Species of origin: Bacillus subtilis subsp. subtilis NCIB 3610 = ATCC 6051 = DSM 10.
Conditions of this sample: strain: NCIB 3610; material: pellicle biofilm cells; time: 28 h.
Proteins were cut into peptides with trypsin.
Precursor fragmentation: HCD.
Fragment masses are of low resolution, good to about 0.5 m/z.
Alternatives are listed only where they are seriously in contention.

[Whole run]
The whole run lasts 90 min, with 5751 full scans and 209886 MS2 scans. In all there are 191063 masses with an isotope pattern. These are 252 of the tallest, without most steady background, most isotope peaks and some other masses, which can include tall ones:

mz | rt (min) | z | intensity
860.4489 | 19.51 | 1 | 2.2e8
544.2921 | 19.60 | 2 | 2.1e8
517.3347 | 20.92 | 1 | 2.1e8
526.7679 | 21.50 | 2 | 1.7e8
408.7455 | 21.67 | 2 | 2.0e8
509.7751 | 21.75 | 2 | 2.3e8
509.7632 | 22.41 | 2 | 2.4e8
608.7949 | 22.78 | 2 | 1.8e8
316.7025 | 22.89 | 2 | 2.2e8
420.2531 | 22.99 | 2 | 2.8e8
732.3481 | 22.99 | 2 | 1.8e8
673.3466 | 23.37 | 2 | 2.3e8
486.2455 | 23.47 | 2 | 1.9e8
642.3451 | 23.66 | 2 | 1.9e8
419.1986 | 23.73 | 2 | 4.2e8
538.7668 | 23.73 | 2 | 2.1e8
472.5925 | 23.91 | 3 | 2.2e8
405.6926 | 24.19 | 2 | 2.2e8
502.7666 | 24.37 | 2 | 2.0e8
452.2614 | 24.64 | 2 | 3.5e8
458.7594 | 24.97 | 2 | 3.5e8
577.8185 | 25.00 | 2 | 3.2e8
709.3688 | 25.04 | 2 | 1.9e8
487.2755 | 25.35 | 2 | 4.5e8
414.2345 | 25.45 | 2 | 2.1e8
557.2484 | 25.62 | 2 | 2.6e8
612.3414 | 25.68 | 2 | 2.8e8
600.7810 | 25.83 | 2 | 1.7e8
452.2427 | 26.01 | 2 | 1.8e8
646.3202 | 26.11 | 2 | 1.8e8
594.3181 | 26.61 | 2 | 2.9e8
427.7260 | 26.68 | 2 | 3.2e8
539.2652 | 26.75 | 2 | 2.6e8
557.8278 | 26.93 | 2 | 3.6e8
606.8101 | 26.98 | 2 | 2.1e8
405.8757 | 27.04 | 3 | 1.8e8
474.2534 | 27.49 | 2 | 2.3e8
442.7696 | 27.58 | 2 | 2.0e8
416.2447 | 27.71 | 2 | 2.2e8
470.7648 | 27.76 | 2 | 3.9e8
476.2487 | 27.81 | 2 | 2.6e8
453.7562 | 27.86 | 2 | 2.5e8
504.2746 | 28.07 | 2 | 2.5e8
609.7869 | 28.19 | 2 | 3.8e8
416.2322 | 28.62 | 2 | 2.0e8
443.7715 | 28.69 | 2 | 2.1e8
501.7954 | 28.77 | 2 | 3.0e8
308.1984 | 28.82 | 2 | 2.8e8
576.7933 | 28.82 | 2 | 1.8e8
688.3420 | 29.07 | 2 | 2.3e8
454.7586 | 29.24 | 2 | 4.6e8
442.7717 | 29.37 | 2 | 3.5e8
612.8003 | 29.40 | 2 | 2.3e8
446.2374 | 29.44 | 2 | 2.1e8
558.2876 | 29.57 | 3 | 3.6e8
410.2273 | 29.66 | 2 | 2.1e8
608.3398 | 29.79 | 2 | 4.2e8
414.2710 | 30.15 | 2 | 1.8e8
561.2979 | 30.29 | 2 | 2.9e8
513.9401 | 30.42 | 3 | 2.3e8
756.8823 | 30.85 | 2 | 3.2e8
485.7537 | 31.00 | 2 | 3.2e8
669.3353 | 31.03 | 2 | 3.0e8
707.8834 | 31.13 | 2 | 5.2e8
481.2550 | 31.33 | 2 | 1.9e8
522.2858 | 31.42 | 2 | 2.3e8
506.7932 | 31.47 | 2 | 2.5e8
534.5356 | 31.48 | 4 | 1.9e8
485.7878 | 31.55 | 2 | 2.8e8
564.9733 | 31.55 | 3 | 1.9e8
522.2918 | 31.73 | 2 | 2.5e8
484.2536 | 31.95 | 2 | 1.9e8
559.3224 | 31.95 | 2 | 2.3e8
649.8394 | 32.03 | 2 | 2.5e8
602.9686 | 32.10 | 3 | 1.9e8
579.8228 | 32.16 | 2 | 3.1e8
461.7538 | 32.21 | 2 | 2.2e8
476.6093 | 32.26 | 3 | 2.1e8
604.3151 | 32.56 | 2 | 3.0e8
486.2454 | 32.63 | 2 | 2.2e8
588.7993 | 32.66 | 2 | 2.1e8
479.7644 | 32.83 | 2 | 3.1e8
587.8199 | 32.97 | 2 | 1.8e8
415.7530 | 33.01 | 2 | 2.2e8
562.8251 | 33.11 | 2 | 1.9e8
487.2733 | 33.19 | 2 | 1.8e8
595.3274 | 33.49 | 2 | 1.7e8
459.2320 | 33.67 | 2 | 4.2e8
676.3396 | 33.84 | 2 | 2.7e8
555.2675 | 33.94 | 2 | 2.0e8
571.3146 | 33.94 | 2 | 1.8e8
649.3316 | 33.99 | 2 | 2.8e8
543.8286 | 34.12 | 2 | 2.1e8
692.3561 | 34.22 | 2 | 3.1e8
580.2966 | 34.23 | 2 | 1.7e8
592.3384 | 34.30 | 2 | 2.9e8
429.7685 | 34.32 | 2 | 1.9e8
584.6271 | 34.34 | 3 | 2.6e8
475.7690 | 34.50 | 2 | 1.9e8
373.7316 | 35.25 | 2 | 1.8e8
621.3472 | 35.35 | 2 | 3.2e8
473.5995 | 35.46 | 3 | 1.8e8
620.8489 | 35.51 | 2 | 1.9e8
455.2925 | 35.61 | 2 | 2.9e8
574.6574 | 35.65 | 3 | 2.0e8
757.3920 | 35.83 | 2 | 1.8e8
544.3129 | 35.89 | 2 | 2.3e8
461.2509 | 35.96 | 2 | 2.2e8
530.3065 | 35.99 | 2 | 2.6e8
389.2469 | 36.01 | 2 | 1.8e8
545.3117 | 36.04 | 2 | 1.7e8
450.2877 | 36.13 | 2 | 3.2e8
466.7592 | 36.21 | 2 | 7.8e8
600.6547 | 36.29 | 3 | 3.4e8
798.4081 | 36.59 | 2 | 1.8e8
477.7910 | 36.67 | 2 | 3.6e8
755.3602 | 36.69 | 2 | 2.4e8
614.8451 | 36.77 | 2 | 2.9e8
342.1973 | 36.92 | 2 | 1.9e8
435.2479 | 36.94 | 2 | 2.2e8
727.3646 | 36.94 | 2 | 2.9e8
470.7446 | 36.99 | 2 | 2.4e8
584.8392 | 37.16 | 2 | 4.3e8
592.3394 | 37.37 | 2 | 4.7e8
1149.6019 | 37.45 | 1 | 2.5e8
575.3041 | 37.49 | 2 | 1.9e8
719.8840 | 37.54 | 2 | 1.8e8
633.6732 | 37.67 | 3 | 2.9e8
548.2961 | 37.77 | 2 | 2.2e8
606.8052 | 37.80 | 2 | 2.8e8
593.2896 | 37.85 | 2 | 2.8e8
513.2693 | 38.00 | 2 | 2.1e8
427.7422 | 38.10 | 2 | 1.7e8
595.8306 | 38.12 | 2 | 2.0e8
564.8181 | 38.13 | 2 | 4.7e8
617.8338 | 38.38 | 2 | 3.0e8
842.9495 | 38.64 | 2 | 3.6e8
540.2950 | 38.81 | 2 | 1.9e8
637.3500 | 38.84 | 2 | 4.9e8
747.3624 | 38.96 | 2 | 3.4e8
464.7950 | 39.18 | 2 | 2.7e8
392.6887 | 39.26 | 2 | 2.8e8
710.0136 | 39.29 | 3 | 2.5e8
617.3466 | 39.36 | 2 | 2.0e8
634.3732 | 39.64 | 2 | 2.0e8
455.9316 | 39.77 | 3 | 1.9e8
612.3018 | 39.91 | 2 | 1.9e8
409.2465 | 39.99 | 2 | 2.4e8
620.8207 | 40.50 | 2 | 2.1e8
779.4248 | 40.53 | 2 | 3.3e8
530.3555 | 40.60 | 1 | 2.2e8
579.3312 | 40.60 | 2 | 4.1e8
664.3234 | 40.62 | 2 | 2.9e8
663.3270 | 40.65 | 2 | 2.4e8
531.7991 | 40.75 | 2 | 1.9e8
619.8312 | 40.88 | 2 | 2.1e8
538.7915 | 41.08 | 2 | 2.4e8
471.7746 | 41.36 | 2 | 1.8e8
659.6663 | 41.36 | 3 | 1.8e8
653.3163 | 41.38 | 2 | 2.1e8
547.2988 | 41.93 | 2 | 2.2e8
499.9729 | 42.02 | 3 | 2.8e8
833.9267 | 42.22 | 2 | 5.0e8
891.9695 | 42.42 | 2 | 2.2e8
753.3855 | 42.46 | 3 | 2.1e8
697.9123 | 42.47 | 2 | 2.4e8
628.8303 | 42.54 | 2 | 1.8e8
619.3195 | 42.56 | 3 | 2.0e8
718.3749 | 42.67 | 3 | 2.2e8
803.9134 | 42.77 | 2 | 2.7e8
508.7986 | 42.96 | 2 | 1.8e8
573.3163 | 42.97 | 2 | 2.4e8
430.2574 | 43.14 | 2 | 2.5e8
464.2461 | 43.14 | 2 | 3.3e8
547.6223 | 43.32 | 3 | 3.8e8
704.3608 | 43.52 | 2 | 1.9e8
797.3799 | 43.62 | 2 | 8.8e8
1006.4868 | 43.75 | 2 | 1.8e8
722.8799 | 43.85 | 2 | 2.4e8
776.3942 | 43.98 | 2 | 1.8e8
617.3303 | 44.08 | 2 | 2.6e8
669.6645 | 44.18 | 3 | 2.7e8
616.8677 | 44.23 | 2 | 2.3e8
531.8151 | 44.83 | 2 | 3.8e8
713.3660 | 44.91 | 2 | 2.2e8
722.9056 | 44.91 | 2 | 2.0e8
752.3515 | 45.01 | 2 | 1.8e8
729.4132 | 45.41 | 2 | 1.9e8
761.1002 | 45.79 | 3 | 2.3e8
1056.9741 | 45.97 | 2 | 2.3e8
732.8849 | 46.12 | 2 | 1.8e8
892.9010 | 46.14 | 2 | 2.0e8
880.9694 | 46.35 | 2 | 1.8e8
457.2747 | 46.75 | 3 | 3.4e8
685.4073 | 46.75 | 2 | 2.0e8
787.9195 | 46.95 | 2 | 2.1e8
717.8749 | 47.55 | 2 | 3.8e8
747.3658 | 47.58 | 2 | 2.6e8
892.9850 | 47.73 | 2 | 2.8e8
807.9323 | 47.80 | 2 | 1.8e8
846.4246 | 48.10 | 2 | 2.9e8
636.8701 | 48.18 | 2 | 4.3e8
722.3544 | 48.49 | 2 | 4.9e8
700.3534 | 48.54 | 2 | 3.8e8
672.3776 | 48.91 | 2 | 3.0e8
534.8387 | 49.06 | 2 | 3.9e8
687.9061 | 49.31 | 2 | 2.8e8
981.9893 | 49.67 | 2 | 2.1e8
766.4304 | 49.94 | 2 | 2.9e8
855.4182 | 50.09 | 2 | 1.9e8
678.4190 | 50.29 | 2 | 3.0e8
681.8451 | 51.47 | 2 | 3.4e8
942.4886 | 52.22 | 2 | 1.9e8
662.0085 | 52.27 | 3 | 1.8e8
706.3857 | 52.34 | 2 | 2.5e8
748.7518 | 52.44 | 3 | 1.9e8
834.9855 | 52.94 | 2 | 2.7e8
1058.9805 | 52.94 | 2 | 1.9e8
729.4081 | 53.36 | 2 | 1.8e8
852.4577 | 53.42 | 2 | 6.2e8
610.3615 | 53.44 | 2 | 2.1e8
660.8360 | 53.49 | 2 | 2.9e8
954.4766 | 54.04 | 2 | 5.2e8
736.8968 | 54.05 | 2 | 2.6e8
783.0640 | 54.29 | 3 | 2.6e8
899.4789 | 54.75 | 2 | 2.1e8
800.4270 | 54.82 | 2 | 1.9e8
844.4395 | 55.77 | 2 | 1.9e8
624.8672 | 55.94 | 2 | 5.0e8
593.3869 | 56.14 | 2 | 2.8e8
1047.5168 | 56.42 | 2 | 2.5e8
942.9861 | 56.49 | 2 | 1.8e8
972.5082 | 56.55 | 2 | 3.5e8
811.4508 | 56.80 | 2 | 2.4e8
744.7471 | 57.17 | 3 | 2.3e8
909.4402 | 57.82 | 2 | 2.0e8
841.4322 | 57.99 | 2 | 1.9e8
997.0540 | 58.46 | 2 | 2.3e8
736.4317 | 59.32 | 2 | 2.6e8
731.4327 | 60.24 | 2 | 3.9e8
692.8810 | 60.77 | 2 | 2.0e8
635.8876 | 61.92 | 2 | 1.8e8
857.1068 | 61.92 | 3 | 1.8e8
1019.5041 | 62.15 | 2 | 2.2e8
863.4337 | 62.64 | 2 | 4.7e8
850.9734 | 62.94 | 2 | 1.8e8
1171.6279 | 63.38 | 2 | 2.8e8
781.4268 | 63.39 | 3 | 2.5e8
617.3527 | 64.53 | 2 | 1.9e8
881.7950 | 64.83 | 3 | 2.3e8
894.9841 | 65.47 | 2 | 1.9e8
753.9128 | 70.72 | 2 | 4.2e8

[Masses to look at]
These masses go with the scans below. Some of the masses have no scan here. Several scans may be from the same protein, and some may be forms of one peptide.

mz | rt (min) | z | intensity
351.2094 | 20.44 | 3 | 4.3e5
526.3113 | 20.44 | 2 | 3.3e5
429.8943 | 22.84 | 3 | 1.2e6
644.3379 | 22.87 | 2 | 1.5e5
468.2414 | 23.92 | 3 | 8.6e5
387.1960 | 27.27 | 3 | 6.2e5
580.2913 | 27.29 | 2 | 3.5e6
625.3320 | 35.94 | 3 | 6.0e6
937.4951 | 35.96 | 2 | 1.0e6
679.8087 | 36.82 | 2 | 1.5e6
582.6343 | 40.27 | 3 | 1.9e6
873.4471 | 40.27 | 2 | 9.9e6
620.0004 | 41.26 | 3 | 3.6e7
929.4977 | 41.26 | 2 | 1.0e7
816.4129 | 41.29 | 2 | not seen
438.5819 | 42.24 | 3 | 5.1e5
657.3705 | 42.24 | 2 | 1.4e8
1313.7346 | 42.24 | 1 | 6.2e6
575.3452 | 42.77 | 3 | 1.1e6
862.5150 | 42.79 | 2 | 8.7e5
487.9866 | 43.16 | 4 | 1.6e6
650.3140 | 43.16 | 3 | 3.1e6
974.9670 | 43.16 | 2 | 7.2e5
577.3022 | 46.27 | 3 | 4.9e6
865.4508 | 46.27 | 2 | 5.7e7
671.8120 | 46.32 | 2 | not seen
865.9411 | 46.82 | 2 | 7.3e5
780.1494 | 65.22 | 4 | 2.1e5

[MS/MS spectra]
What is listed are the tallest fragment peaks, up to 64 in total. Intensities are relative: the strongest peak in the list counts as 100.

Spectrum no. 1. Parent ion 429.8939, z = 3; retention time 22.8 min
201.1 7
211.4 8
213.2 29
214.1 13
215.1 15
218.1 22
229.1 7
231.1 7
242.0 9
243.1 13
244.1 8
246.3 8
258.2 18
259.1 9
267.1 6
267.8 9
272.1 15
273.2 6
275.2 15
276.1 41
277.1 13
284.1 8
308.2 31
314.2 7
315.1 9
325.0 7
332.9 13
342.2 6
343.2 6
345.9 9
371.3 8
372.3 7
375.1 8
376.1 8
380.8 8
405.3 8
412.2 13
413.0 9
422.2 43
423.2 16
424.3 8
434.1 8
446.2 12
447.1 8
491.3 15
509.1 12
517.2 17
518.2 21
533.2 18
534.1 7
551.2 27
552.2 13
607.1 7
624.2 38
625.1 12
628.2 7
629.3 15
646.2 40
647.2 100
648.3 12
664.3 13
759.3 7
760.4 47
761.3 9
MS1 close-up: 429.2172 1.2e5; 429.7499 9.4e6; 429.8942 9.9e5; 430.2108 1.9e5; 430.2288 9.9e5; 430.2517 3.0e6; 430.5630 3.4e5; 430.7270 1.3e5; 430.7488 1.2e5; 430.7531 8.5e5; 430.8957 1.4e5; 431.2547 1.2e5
Peaks accounted for: 258.2 (y2-NH3); 275.2 (y2); 276.1 (y4²⁺); 308.2 (b3); 332.9 (y5²⁺); 422.2 (y3 or b4); 434.1 (y7²⁺ or b8²⁺); 509.1 (b5); 551.2 (y4); 552.2 (y4 iso1); 624.2 (b6); 625.1 (b6 iso1); 664.3 (y5)
Ranking:
- GHINSDLEFKK, 0.99

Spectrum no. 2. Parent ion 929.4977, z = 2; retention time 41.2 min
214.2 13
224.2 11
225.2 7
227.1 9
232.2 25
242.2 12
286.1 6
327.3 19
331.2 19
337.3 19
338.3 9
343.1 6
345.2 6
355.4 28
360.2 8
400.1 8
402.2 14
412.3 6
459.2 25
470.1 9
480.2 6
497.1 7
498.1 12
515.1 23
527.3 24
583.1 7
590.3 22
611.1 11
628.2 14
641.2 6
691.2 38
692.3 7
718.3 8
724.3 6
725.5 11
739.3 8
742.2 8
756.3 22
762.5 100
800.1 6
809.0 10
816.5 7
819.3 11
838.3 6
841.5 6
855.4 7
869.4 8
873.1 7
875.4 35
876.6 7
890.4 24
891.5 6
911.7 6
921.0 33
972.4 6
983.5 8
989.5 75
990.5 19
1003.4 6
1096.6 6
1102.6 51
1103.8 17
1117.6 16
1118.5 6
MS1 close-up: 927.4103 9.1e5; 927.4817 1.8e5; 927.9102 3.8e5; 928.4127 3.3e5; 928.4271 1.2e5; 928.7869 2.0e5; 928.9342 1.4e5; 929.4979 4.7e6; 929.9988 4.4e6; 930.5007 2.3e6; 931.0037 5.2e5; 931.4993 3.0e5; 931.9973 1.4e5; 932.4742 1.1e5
Peaks accounted for: 227.1 (b2); 286.1 (y2-NH3); 343.1 (y3-NH3); 360.2 (y3); 459.2 (y4); 611.1 (b6-NH3); 628.2 (b6); 718.3 (y6); 724.3 (b7-NH3); 816.5 (y15²⁺); 819.3 (y7); 838.3 (b8-NH3); 855.4 (b8); 890.4 (y8); 891.5 (y8 iso1); 1003.4 (y9); 1117.6 (y10); 1118.5 (y10 iso1)
Ranking:
- ILGDNDINIATMQVGRK, 0.99

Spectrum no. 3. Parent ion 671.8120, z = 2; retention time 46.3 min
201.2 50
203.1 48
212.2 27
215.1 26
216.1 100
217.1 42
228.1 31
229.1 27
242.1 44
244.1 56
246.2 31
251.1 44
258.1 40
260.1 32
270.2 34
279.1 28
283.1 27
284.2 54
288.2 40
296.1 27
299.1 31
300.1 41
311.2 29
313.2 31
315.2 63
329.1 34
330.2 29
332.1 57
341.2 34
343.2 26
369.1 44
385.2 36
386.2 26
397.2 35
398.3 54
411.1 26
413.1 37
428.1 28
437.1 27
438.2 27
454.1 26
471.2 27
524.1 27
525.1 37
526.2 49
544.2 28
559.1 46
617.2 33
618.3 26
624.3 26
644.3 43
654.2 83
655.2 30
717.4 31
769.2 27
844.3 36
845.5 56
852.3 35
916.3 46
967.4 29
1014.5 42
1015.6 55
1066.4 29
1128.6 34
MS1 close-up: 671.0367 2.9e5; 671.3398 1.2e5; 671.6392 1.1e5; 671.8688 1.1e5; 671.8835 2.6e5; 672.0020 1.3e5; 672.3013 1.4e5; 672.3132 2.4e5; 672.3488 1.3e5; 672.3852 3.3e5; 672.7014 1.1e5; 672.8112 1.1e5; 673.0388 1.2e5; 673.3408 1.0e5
Peaks accounted for: 216.1 (a3); 244.1 (b3); 315.2 (b4); 428.1 (b5); 437.1 (y3); 524.1 (y4); 559.1 (b6)
Ranking:
- GGEAIMM[+15.9949]LSFDR, 0.80
- GGEAIM[+15.9949]MLSFDR, 0.10

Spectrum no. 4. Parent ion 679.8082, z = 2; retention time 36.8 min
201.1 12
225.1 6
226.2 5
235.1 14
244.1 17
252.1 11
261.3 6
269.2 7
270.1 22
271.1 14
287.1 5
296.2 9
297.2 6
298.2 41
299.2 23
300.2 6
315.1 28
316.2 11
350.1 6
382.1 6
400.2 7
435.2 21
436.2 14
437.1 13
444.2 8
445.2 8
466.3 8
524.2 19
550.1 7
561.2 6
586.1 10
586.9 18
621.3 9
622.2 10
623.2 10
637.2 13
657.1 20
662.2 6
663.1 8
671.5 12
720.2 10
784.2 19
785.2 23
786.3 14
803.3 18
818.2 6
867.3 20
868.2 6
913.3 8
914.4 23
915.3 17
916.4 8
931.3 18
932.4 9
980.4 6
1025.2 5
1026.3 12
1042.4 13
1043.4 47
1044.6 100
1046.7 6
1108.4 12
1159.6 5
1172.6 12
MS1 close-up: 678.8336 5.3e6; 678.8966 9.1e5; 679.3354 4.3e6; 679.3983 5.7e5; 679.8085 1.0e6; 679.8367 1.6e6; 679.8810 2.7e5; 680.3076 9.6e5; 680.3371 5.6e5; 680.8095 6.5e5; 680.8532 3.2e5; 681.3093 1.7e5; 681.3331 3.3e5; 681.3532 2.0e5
Peaks accounted for: 244.1 (b3); 287.1 (a4); 315.1 (b4); 400.2 (a5); 466.3 (y7²⁺); 524.2 (y4); 637.2 (y5); 784.2 (y6); 913.3 (y7-H2O); 914.4 (y7-NH3); 931.3 (y7); 932.4 (y7 iso1); 1026.3 (y8-H2O); 1044.6 (y8)
Ranking:
- GGEAIM[+15.9949]M[+15.9949]LSFDR, 0.99

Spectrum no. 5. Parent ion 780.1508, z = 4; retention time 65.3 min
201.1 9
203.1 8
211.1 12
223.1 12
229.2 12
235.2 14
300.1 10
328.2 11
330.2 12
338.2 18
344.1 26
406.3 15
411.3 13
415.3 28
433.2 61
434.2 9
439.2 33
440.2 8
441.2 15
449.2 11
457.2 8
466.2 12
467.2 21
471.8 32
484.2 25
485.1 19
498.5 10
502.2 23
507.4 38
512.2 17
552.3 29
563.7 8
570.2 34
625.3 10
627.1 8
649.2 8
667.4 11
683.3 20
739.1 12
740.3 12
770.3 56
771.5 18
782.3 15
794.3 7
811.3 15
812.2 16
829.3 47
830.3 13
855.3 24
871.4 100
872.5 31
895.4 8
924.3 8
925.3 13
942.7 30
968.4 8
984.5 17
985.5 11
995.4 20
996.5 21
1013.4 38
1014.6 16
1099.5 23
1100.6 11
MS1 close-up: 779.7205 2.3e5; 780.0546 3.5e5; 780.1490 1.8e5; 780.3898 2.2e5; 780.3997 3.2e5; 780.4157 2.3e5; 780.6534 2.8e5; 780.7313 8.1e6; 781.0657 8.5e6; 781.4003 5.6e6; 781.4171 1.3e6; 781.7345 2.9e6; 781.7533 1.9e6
Peaks accounted for: 466.2 (b5-H2O); 484.2 (b5); 507.4 (b10²⁺); 794.3 (y7-H2O); 811.3 (b8-H2O); 812.2 (y7); 829.3 (b8); 830.3 (b8 iso1); 995.4 (b18²⁺ or b10-H2O); 996.5 (y17²⁺); 1013.4 (b10); 1014.6 (b10 iso1)
Ranking:
- SPSDPM[+15.9949]TPALLAFYRIVNSTQNHTANKK, 0.90

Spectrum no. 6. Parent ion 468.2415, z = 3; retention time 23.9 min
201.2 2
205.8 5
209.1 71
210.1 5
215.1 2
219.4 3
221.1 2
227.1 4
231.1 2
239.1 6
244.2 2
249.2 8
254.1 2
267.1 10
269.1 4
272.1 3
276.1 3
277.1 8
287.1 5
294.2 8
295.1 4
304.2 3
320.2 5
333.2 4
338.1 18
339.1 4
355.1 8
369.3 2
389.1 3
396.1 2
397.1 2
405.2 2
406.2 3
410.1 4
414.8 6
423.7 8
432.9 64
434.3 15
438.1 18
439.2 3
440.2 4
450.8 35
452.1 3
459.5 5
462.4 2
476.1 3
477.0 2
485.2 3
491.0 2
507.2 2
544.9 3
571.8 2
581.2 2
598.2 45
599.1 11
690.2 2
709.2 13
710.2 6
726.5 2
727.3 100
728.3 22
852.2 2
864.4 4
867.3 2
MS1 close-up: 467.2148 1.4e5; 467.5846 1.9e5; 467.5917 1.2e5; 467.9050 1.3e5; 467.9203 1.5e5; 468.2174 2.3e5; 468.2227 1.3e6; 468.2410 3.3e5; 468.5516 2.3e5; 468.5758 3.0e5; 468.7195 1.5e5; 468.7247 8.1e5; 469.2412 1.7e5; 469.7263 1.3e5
Peaks accounted for: 244.2 (b2); 267.1 (b5-H2O²⁺); 277.1 (y2-NH3); 294.2 (y2); 434.3 (b8²⁺); 438.1 (b4); 439.2 (b4 iso1); 867.3 (b8)
Ranking:
- SRGHINSDLEFK, 0.90

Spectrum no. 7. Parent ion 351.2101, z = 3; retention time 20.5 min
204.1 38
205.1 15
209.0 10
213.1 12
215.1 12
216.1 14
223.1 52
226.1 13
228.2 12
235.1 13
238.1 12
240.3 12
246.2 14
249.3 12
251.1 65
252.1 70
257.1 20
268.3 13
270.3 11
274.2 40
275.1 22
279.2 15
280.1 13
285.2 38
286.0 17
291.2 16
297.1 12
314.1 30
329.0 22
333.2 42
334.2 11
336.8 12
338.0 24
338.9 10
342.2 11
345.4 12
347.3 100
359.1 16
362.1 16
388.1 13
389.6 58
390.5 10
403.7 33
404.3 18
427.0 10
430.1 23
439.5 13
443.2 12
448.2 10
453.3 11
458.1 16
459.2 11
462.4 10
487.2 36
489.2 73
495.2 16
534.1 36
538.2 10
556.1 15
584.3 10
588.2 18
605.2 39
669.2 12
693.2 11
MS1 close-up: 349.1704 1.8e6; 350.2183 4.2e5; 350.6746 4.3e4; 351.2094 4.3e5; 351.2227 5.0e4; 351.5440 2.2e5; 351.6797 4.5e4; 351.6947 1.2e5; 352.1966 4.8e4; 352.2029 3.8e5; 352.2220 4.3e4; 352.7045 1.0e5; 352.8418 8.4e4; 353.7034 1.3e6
Peaks accounted for: 223.1 (a2); 246.2 (y2); 251.1 (b2); 279.2 (y4²⁺); 336.8 (y5²⁺); 347.3 (b5²⁺); 359.1 (y3); 403.7 (b6²⁺); 453.3 (b7²⁺); 458.1 (y7²⁺); 495.2 (b4); 693.2 (b5)
Ranking:
- HLEDK[+70.0419]IVK, 0.90

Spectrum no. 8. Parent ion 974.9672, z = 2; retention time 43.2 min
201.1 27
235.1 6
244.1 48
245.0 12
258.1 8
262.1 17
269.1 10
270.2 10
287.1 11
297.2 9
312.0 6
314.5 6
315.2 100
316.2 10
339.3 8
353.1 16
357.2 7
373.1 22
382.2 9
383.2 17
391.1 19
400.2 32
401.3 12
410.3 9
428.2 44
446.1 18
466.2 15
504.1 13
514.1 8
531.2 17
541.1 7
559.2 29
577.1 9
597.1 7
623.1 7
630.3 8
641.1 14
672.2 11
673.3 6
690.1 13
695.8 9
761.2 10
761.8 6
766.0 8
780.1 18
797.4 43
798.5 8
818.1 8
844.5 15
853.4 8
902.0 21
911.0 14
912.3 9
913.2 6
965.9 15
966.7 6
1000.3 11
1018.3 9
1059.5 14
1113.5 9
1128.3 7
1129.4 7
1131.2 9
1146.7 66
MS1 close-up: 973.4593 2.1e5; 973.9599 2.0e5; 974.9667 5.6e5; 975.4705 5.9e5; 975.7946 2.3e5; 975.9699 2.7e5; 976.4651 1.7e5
Peaks accounted for: 244.1 (b3); 262.1 (y2); 287.1 (a4); 297.2 (b4-H2O); 315.2 (b4); 373.1 (y3-H2O); 391.1 (y3); 400.2 (a5); 410.3 (b5-H2O); 428.2 (b5); 504.1 (y4); 531.2 (a6); 541.1 (b6-H2O); 559.2 (b6); 630.3 (y10²⁺); 641.1 (y5); 672.2 (b7-H2O); 673.3 (b7-H2O iso1); 690.1 (b7); 695.8 (y11²⁺); 797.4 (y6); 798.5 (y6 iso1); 818.1 (y13²⁺); 844.5 (b15²⁺ or y14-H2O²⁺); 853.4 (y14²⁺); 902.0 (b16²⁺); 965.9 (p-H2O²⁺); 1059.5 (y8); 1146.7 (y9)
Ranking:
- GGEAIMMLSFDRHLEDK, 0.99

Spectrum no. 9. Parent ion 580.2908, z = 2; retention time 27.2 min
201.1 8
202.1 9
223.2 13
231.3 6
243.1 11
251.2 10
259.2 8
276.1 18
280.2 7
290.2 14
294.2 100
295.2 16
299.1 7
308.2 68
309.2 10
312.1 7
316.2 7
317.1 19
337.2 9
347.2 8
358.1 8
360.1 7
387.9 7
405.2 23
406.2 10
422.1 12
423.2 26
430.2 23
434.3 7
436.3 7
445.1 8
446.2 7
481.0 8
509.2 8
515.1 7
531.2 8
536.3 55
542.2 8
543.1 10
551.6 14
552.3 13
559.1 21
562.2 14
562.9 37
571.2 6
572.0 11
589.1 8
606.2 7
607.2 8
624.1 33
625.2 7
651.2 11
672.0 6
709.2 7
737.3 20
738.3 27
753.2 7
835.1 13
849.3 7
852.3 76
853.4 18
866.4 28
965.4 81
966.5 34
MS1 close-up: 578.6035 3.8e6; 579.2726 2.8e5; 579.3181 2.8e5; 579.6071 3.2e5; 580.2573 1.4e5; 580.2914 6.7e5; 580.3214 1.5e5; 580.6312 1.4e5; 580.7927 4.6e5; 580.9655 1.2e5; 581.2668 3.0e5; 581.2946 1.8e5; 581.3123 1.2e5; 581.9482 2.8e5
Relative to scan 1, the neutral mass is about 128.09 Da lighter. Recurring here: that scan's b3, b5 and b6. Shifted by that mass: scan 1's y4 to 423.2 (y3 here), y5 to 536.3 (y4 here).
Peaks accounted for: 276.1 (y2-H2O); 280.2 (a3); 290.2 (b3-H2O); 294.2 (y2); 308.2 (b3); 405.2 (b4-NH3 or y3-H2O); 422.1 (b4); 423.2 (y3); 509.2 (b5); 536.3 (y4); 571.2 (p-H2O²⁺); 606.2 (b6-H2O); 607.2 (b6-NH3); 624.1 (b6); 625.2 (b6 iso1); 651.2 (y5); 737.3 (b7); 738.3 (y6); 849.3 (b8-NH3); 852.3 (y7); 853.4 (y7 iso1); 866.4 (b8); 965.4 (y8); 966.5 (y8 iso1)
Ranking:
- GHINSDLEFK, 0.99

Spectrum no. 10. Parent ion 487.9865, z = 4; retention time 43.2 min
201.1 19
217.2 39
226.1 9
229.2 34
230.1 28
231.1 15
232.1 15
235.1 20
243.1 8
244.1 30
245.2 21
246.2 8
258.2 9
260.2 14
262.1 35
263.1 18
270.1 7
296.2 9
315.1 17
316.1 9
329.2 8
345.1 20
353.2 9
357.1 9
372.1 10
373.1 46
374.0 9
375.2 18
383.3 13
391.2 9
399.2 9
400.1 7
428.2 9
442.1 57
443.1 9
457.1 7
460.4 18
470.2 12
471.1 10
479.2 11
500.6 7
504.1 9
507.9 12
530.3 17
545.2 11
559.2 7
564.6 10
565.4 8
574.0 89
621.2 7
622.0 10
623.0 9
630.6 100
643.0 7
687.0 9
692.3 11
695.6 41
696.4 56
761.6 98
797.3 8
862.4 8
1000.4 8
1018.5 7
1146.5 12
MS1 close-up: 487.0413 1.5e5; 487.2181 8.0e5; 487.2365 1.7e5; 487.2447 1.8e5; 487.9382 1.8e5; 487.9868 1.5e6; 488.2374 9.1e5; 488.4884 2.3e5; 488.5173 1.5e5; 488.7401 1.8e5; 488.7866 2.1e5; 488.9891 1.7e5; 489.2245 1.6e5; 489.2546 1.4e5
The same neutral mass as scan 8, in a different charge state and at about the same time. Shared peaks include scan 8's b6, y2, y3, y4, y6, y9, y10²⁺ and y11²⁺.
Peaks accounted for: 226.1 (b3-H2O); 244.1 (b3); 262.1 (y2); 315.1 (b4); 391.2 (y3); 399.2 (y6²⁺); 428.2 (b5); 457.1 (y7²⁺); 504.1 (y4); 530.3 (y8²⁺); 559.2 (b6); 574.0 (y9²⁺); 621.2 (y10-H2O²⁺); 630.6 (y10²⁺); 695.6 (y11²⁺); 761.6 (y12²⁺); 797.3 (y6); 1146.5 (y9)
Ranking:
- GGEAIMMLSFDRHLEDK, 0.99

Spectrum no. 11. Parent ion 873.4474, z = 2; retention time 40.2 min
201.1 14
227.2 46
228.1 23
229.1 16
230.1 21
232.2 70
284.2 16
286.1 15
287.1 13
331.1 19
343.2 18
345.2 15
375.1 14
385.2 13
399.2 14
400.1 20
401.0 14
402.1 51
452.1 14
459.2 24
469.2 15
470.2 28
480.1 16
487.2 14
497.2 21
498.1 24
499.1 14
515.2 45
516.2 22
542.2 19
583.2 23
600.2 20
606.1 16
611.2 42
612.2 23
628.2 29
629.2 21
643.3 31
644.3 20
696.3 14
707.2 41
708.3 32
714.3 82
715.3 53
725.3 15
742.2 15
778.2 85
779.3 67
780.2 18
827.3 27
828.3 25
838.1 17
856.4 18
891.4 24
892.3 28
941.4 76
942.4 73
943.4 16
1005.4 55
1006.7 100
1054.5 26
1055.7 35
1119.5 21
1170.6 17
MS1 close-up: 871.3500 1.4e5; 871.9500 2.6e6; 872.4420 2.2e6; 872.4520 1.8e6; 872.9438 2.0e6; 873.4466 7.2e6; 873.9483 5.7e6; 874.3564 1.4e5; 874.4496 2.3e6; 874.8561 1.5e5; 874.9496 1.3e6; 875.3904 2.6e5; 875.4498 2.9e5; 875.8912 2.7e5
Against scan 2, this peptide measures about 112.10 Da lighter. Recurring here: scan 2's b2 and b6. Moved by the same mass: scan 2's y6 to 606.1 (y5 here), y7 to 707.2 (y6 here), y8 to 778.2 (y7 here), y9 to 891.4 (y8 here), y10 to 1005.4 (y9 here).
Peaks accounted for: 227.2 (b2); 232.2 (y2); 284.2 (b3); 331.1 (y3); 399.2 (b4); 459.2 (y4); 600.2 (a6); 606.1 (y5); 611.2 (b6-NH3); 628.2 (b6); 707.2 (y6); 778.2 (y7); 827.3 (a8); 891.4 (y8); 1005.4 (y9)
Ranking:
- ILGDNDINIATM[+15.9949]QVGR, 0.99

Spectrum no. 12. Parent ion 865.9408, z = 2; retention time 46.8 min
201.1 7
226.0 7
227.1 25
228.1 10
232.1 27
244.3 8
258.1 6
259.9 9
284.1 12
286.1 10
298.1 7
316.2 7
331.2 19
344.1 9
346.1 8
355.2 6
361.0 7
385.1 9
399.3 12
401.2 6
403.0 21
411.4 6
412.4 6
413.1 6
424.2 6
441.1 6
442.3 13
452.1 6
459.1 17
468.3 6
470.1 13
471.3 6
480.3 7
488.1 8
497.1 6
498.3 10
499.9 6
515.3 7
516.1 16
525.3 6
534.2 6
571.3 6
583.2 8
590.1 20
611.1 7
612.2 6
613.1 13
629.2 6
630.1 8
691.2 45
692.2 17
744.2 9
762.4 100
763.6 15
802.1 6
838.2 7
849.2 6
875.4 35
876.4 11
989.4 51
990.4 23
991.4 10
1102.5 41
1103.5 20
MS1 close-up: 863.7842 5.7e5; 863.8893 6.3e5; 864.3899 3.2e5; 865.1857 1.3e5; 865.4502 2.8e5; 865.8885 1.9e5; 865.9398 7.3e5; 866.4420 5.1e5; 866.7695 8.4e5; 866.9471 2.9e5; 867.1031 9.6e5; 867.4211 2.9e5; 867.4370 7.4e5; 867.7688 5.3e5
Relative to scan 11, this peptide measures about 15.01 Da lighter. Shared peaks include that scan's b2, b3, b4, y2, y3 and y4.
Peaks accounted for: 227.1 (b2); 232.1 (y2); 284.1 (b3); 331.2 (y3); 399.3 (b4); 441.1 (y4-H2O); 442.3 (y4-NH3); 459.1 (y4); 497.1 (b5-NH3); 590.1 (y5); 611.1 (b6-H2O); 629.2 (b6); 691.2 (y6); 692.2 (y6 iso1); 762.4 (y7); 838.2 (b8-H2O); 875.4 (y8); 876.4 (y8 iso1); 989.4 (y9); 990.4 (y9 iso1); 1102.5 (y10); 1103.5 (y10 iso1)
Ranking:
- ILGDN[+0.9840]DINIATMQVGR, 0.90

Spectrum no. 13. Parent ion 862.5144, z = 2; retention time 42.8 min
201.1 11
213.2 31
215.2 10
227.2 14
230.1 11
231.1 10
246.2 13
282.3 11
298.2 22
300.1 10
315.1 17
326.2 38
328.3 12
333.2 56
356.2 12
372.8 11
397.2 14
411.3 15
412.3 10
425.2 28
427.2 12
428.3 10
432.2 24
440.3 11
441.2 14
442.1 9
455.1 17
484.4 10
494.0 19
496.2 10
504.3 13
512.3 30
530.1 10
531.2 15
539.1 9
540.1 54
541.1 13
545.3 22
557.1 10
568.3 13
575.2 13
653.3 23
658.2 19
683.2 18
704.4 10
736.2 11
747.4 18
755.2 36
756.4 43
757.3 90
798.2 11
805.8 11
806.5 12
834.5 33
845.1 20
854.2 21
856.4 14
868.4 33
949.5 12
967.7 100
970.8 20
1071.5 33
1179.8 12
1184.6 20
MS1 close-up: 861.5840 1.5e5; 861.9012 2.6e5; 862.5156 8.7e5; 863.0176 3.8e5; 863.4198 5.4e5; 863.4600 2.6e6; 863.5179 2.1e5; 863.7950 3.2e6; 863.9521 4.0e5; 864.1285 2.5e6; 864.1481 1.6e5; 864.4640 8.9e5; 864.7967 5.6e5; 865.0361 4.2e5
Peaks accounted for: 213.2 (b2); 246.2 (y2); 315.1 (y3-H2O); 333.2 (y3); 411.3 (b3); 432.2 (y4); 512.3 (a4); 540.1 (b4); 541.1 (b4 iso1); 545.3 (y5); 653.3 (b5); 736.2 (b6-H2O); 756.4 (y13²⁺); 757.3 (y7); 856.4 (y8); 868.4 (b7); 949.5 (b8-H2O); 967.7 (b8); 1071.5 (y10); 1184.6 (y11)
Ranking:
- IVK[+70.0419]ELTNVPDIVSVK, 0.90

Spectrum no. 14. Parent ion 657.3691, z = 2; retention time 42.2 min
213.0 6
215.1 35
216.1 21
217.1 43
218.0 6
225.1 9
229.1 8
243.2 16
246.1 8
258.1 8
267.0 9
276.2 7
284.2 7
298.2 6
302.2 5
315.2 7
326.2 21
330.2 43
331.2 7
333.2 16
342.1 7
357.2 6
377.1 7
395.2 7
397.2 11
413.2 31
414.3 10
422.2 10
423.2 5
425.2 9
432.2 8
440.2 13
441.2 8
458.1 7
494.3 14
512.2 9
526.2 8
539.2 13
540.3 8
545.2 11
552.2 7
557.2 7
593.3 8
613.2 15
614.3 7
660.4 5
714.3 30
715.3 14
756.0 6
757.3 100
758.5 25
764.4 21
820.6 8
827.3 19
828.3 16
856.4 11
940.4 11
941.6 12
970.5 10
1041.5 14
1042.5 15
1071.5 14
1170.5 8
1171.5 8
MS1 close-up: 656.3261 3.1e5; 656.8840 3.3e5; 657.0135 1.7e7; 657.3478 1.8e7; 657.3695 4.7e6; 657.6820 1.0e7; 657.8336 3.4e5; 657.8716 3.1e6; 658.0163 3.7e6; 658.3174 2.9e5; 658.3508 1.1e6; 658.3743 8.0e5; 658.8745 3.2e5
Against scan 13, the neutral mass is about 410.29 Da lighter. The peaks in common include that scan's y2, y3, y4, y5, y7, y8 and y10. Moved by the same mass: scan 13's b5 to 243.2 (b2 here), b7 to 458.1 (b4 here), b8 to 557.2 (b5 here).
Peaks accounted for: 215.1 (a2); 225.1 (b2-H2O); 229.1 (y2-NH3); 243.2 (b2); 246.1 (y2); 315.2 (y3-H2O); 326.2 (b3-H2O); 333.2 (y3); 432.2 (y4); 440.2 (b4-H2O); 458.1 (b4); 539.2 (b5-H2O); 545.2 (y5); 557.2 (b5); 593.3 (y11²⁺); 660.4 (y6); 757.3 (y7); 758.5 (y7 iso1); 856.4 (y8); 970.5 (y9); 1071.5 (y10)
Ranking:
- ELTNVPDIVSVK, 0.99

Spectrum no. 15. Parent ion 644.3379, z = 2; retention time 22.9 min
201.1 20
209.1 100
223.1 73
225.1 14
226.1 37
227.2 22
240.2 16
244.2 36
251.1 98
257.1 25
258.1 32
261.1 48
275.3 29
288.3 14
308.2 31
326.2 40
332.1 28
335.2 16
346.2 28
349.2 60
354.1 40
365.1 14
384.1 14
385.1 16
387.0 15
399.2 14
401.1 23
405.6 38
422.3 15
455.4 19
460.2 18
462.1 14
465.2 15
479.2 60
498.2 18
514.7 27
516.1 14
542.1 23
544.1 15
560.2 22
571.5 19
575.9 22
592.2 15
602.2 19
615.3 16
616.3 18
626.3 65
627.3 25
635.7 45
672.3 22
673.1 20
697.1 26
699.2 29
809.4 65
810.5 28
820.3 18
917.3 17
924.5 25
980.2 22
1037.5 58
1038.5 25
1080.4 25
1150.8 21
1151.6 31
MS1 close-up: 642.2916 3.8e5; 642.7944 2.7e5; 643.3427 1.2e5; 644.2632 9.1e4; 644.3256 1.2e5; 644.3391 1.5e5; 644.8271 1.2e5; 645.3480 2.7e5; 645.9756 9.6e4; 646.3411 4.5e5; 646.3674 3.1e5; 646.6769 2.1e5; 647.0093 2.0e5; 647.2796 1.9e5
Peaks accounted for: 257.1 (y2-H2O); 275.3 (y2); 308.2 (b3); 422.3 (y3 or b4); 635.7 (p-H2O²⁺)
Ranking:
- GHINSDLEFKK, 0.50

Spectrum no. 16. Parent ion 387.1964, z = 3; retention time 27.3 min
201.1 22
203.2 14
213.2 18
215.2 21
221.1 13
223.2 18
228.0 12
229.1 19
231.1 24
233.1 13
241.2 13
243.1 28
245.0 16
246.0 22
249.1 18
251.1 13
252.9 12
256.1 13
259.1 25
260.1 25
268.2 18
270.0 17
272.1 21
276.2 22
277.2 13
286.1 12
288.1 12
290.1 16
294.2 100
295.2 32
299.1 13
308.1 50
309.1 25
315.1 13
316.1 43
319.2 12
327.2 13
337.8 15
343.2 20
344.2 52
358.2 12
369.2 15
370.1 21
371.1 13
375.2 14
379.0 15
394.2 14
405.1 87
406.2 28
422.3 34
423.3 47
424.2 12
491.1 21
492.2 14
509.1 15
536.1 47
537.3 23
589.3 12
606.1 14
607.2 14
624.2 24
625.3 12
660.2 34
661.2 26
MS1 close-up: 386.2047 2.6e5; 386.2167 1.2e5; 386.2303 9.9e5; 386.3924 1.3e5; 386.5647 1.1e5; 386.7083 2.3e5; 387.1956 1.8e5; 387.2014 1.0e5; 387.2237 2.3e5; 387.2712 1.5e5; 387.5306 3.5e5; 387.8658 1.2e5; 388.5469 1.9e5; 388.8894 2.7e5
Same neutral mass as scan 9, in a different charge state and at about the same time. The peaks in common include scan 9's b3, b4, b6, y2, y3 and y4.
Peaks accounted for: 294.2 (y2); 308.1 (b3); 369.2 (b7²⁺); 422.3 (b4); 423.3 (y3); 424.2 (y3 iso1); 536.1 (y4); 537.3 (y4 iso1); 624.2 (b6); 625.3 (b6 iso1)
Ranking:
- GHINSDLEFK, 0.99

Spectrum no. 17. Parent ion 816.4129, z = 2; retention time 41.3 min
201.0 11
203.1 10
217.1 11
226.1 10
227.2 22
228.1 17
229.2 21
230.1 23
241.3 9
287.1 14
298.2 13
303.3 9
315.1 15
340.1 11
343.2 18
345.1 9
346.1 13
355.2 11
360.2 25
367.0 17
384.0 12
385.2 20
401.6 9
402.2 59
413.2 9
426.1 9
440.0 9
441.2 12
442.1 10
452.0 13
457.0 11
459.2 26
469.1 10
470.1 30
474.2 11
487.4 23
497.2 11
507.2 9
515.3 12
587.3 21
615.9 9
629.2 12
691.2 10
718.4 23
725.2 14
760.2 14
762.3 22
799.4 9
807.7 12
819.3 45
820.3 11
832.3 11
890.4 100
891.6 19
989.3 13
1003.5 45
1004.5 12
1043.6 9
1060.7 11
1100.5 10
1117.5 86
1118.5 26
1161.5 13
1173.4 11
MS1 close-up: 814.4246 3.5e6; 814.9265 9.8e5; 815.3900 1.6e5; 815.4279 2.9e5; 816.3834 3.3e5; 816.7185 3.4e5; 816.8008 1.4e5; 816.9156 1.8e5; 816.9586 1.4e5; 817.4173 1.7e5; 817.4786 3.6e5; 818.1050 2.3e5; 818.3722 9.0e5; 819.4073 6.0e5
Relative to scan 2, this peptide measures about 226.17 Da lighter. The peaks in common include that scan's y3, y4, y6, y7, y8, y9 and y10. Shifted by that mass: that scan's b6 to 402.2 (b4 here), b8 to 629.2 (b6 here).
Peaks accounted for: 287.1 (b3); 303.3 (y2); 343.2 (y3-NH3); 360.2 (y3); 384.0 (b4-H2O); 402.2 (b4); 441.2 (y4-H2O); 459.2 (y4); 497.2 (b5-H2O); 587.3 (y5); 615.9 (y11²⁺); 629.2 (b6); 718.4 (y6); 725.2 (b7-NH3); 819.3 (y7); 820.3 (y7 iso1); 890.4 (y8); 891.6 (y8 iso1); 1003.5 (y9); 1004.5 (y9 iso1); 1100.5 (y10-NH3); 1117.5 (y10); 1118.5 (y10 iso1); 1173.4 (b11)
Ranking:
- GDNDINIATMQVGRK, 0.99

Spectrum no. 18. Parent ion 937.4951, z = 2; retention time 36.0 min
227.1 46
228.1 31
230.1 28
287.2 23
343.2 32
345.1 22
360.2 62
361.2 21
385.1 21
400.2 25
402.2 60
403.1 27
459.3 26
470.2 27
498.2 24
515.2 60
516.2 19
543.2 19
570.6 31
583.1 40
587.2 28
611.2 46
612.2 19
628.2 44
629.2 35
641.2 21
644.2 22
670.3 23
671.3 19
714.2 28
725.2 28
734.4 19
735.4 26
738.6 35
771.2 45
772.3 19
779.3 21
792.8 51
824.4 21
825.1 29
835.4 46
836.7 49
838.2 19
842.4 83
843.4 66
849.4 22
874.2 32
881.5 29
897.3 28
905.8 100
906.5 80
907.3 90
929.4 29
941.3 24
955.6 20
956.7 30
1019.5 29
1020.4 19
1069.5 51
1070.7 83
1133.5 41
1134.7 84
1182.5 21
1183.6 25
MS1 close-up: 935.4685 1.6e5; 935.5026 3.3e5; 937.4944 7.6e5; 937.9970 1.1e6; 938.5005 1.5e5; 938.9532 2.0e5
Compared with scan 2, the neutral mass is about 15.99 Da heavier. The peaks in common include scan 2's b2, b6, y3 and y4. Shifted by that mass: scan 2's y6 to 734.4, y7 to 835.4, y8 to 906.5, y9 to 1019.5, y10 to 1133.5.
Peaks accounted for: 227.1 (b2); 360.2 (y3); 361.2 (y3 iso1); 459.3 (y4); 587.2 (y5); 611.2 (b6-NH3); 612.2 (b6-NH3 iso1); 628.2 (b6); 734.4 (y6); 738.6 (y13²⁺); 824.4 (y15²⁺); 835.4 (y7); 906.5 (y8); 1019.5 (y9); 1020.4 (y9 iso1); 1133.5 (y10)
Ranking:
- ILGDNDINIATM[+15.9949]QVGRK, 0.99

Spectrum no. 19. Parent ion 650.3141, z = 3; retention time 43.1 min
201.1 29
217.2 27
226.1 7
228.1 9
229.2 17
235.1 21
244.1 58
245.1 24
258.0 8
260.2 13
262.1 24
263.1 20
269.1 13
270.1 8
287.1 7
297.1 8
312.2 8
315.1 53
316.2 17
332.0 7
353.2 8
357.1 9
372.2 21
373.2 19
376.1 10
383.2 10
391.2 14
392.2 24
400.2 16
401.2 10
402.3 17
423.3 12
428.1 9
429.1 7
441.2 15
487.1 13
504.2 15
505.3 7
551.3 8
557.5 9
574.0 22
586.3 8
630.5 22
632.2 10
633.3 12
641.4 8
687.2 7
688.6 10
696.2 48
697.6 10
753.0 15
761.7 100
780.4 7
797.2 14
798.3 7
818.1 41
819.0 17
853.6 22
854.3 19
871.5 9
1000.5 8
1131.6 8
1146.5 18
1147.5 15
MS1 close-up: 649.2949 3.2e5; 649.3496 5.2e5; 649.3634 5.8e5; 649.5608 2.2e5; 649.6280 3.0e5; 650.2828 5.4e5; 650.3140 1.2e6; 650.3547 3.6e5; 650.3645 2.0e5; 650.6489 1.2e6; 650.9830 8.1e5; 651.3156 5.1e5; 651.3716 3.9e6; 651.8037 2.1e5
The same neutral mass as scan 8, in a different charge state and at about the same time. Recurring here: that scan's y3, y4, y5, y9, y10²⁺, y11²⁺, y13²⁺ and y14²⁺.
Peaks accounted for: 226.1 (b3-H2O); 244.1 (b3); 262.1 (y2); 287.1 (a4); 297.1 (b4-H2O); 315.1 (b4); 383.2 (y9³⁺); 391.2 (y3); 400.2 (a5); 402.3 (b8²⁺); 428.1 (b5); 504.2 (y4); 574.0 (y9²⁺); 630.5 (y10²⁺); 641.4 (y5); 696.2 (y11²⁺); 761.7 (y12²⁺); 818.1 (y13²⁺); 853.6 (y14²⁺); 1146.5 (y9); 1147.5 (y9 iso1)
Ranking:
- GGEAIMMLSFDRHLEDK, 0.99

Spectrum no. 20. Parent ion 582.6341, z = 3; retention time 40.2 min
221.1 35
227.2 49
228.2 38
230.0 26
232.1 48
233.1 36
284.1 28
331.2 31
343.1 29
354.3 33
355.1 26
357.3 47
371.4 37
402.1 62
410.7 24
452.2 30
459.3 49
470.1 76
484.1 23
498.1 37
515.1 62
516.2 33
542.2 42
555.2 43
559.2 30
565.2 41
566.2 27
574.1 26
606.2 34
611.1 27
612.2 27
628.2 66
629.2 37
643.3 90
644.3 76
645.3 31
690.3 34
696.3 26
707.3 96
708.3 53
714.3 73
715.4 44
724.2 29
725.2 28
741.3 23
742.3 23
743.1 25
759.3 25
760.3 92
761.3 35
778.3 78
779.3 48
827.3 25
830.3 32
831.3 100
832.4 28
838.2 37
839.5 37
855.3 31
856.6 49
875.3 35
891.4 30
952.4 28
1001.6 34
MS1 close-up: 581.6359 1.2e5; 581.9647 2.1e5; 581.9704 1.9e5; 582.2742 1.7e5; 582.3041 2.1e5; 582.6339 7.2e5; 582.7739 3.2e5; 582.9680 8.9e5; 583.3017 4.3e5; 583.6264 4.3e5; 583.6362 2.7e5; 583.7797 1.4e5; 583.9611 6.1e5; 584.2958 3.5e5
Same neutral mass as scan 11, in a different charge state and at about the same time. The peaks in common include that scan's b6, y2, y3, y4, y5, y6, y7 and y8.
Peaks accounted for: 227.2 (b2); 230.0 (y4²⁺); 232.1 (y2); 284.1 (b3); 331.2 (y3); 459.3 (y4); 606.2 (y5); 611.1 (b6-NH3); 628.2 (b6); 707.3 (y6); 741.3 (b7); 760.3 (y14²⁺); 778.3 (y7); 779.3 (y7 iso1); 855.3 (b8); 891.4 (y8)
Ranking:
- ILGDNDINIATM[+15.9949]QVGR, 0.99

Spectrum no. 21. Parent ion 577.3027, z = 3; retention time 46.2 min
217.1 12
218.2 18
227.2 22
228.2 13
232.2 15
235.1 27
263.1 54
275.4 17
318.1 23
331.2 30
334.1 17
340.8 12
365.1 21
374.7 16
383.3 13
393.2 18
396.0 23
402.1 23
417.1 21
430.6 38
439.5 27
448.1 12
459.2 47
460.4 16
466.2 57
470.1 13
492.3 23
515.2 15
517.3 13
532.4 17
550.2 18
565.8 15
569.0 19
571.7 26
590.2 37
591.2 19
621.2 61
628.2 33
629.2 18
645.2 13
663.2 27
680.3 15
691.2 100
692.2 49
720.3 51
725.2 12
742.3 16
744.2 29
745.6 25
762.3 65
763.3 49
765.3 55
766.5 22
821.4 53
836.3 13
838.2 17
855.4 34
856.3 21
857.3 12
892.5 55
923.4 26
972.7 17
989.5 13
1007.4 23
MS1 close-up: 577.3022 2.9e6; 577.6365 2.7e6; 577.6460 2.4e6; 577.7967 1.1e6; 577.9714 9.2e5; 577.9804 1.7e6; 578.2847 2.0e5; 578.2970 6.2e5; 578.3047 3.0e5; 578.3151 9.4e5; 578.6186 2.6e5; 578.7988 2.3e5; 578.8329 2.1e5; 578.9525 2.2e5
Relative to scan 12, the neutral mass is about 0.98 Da lighter. Shared peaks include that scan's b2, y2, y3, y4, y5, y6, y7 and y9.
Peaks accounted for: 227.2 (b2); 232.2 (y2); 331.2 (y3); 459.2 (y4); 590.2 (y5); 591.2 (y5 iso1); 628.2 (b6); 691.2 (y6); 692.2 (y6 iso1); 762.3 (y7); 855.4 (b8); 856.3 (b8 iso1); 989.5 (y9)
Ranking:
- ILGDNDINIATMQVGR, 0.99

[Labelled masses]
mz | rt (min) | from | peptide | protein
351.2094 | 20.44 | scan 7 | HLEDK[+70.0419]IVK | serA
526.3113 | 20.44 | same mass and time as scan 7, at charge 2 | HLEDK[+70.0419]IVK | serA
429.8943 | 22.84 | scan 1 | GHINSDLEFKK | ctaF
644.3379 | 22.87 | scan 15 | GHINSDLEFKK (uncertain) | ctaF, if the peptide is right
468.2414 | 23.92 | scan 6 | SRGHINSDLEFK | ctaF
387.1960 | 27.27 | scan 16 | GHINSDLEFK | ctaF
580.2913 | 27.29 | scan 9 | GHINSDLEFK | ctaF
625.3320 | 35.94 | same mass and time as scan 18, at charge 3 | ILGDNDINIATM[+15.9949]QVGRK | serA
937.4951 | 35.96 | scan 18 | ILGDNDINIATM[+15.9949]QVGRK | serA
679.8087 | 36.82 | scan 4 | GGEAIM[+15.9949]M[+15.9949]LSFDR | serA
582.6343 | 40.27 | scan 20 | ILGDNDINIATM[+15.9949]QVGR | serA
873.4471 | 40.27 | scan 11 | ILGDNDINIATM[+15.9949]QVGR | serA
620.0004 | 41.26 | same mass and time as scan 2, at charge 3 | ILGDNDINIATMQVGRK | serA
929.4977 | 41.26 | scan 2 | ILGDNDINIATMQVGRK | serA
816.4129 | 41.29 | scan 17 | GDNDINIATMQVGRK | serA
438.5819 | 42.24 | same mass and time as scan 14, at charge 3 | ELTNVPDIVSVK | serA
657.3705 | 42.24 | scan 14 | ELTNVPDIVSVK | serA
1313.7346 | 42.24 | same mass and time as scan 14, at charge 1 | ELTNVPDIVSVK | serA
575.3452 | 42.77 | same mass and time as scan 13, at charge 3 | IVK[+70.0419]ELTNVPDIVSVK | serA
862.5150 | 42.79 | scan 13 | IVK[+70.0419]ELTNVPDIVSVK | serA
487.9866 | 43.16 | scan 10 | GGEAIMMLSFDRHLEDK | serA
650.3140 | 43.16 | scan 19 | GGEAIMMLSFDRHLEDK | serA
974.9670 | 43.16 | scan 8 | GGEAIMMLSFDRHLEDK | serA
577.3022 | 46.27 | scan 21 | ILGDNDINIATMQVGR | serA
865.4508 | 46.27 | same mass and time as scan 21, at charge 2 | ILGDNDINIATMQVGR | serA
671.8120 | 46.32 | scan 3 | GGEAIMM[+15.9949]LSFDR (site uncertain) | serA
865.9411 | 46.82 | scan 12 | ILGDN[+0.9840]DINIATMQVGR | serA
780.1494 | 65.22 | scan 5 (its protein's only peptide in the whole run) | SPSDPM[+15.9949]TPALLAFYRIVNSTQNHTANKK | Uncharacterized protein (A0AC61YX70) (rests on one peptide)

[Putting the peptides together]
- Scans 1, 6, 9 and 16: 3 peptides of Cytochrome c oxidase subunit 4B (ctaF, P24013). These scans cover residues 6-18 of its 110 residues. Scan 15 may belong here too.
- Scans 2, 3, 4, 7, 8, 10, 11, 12, 13, 14, 17, 18, 19, 20 and 21: 8 peptides of D-3-phosphoglycerate dehydrogenase (serA, P35136). These scans cover residues 470-486 and 489-520 of its 525 residues.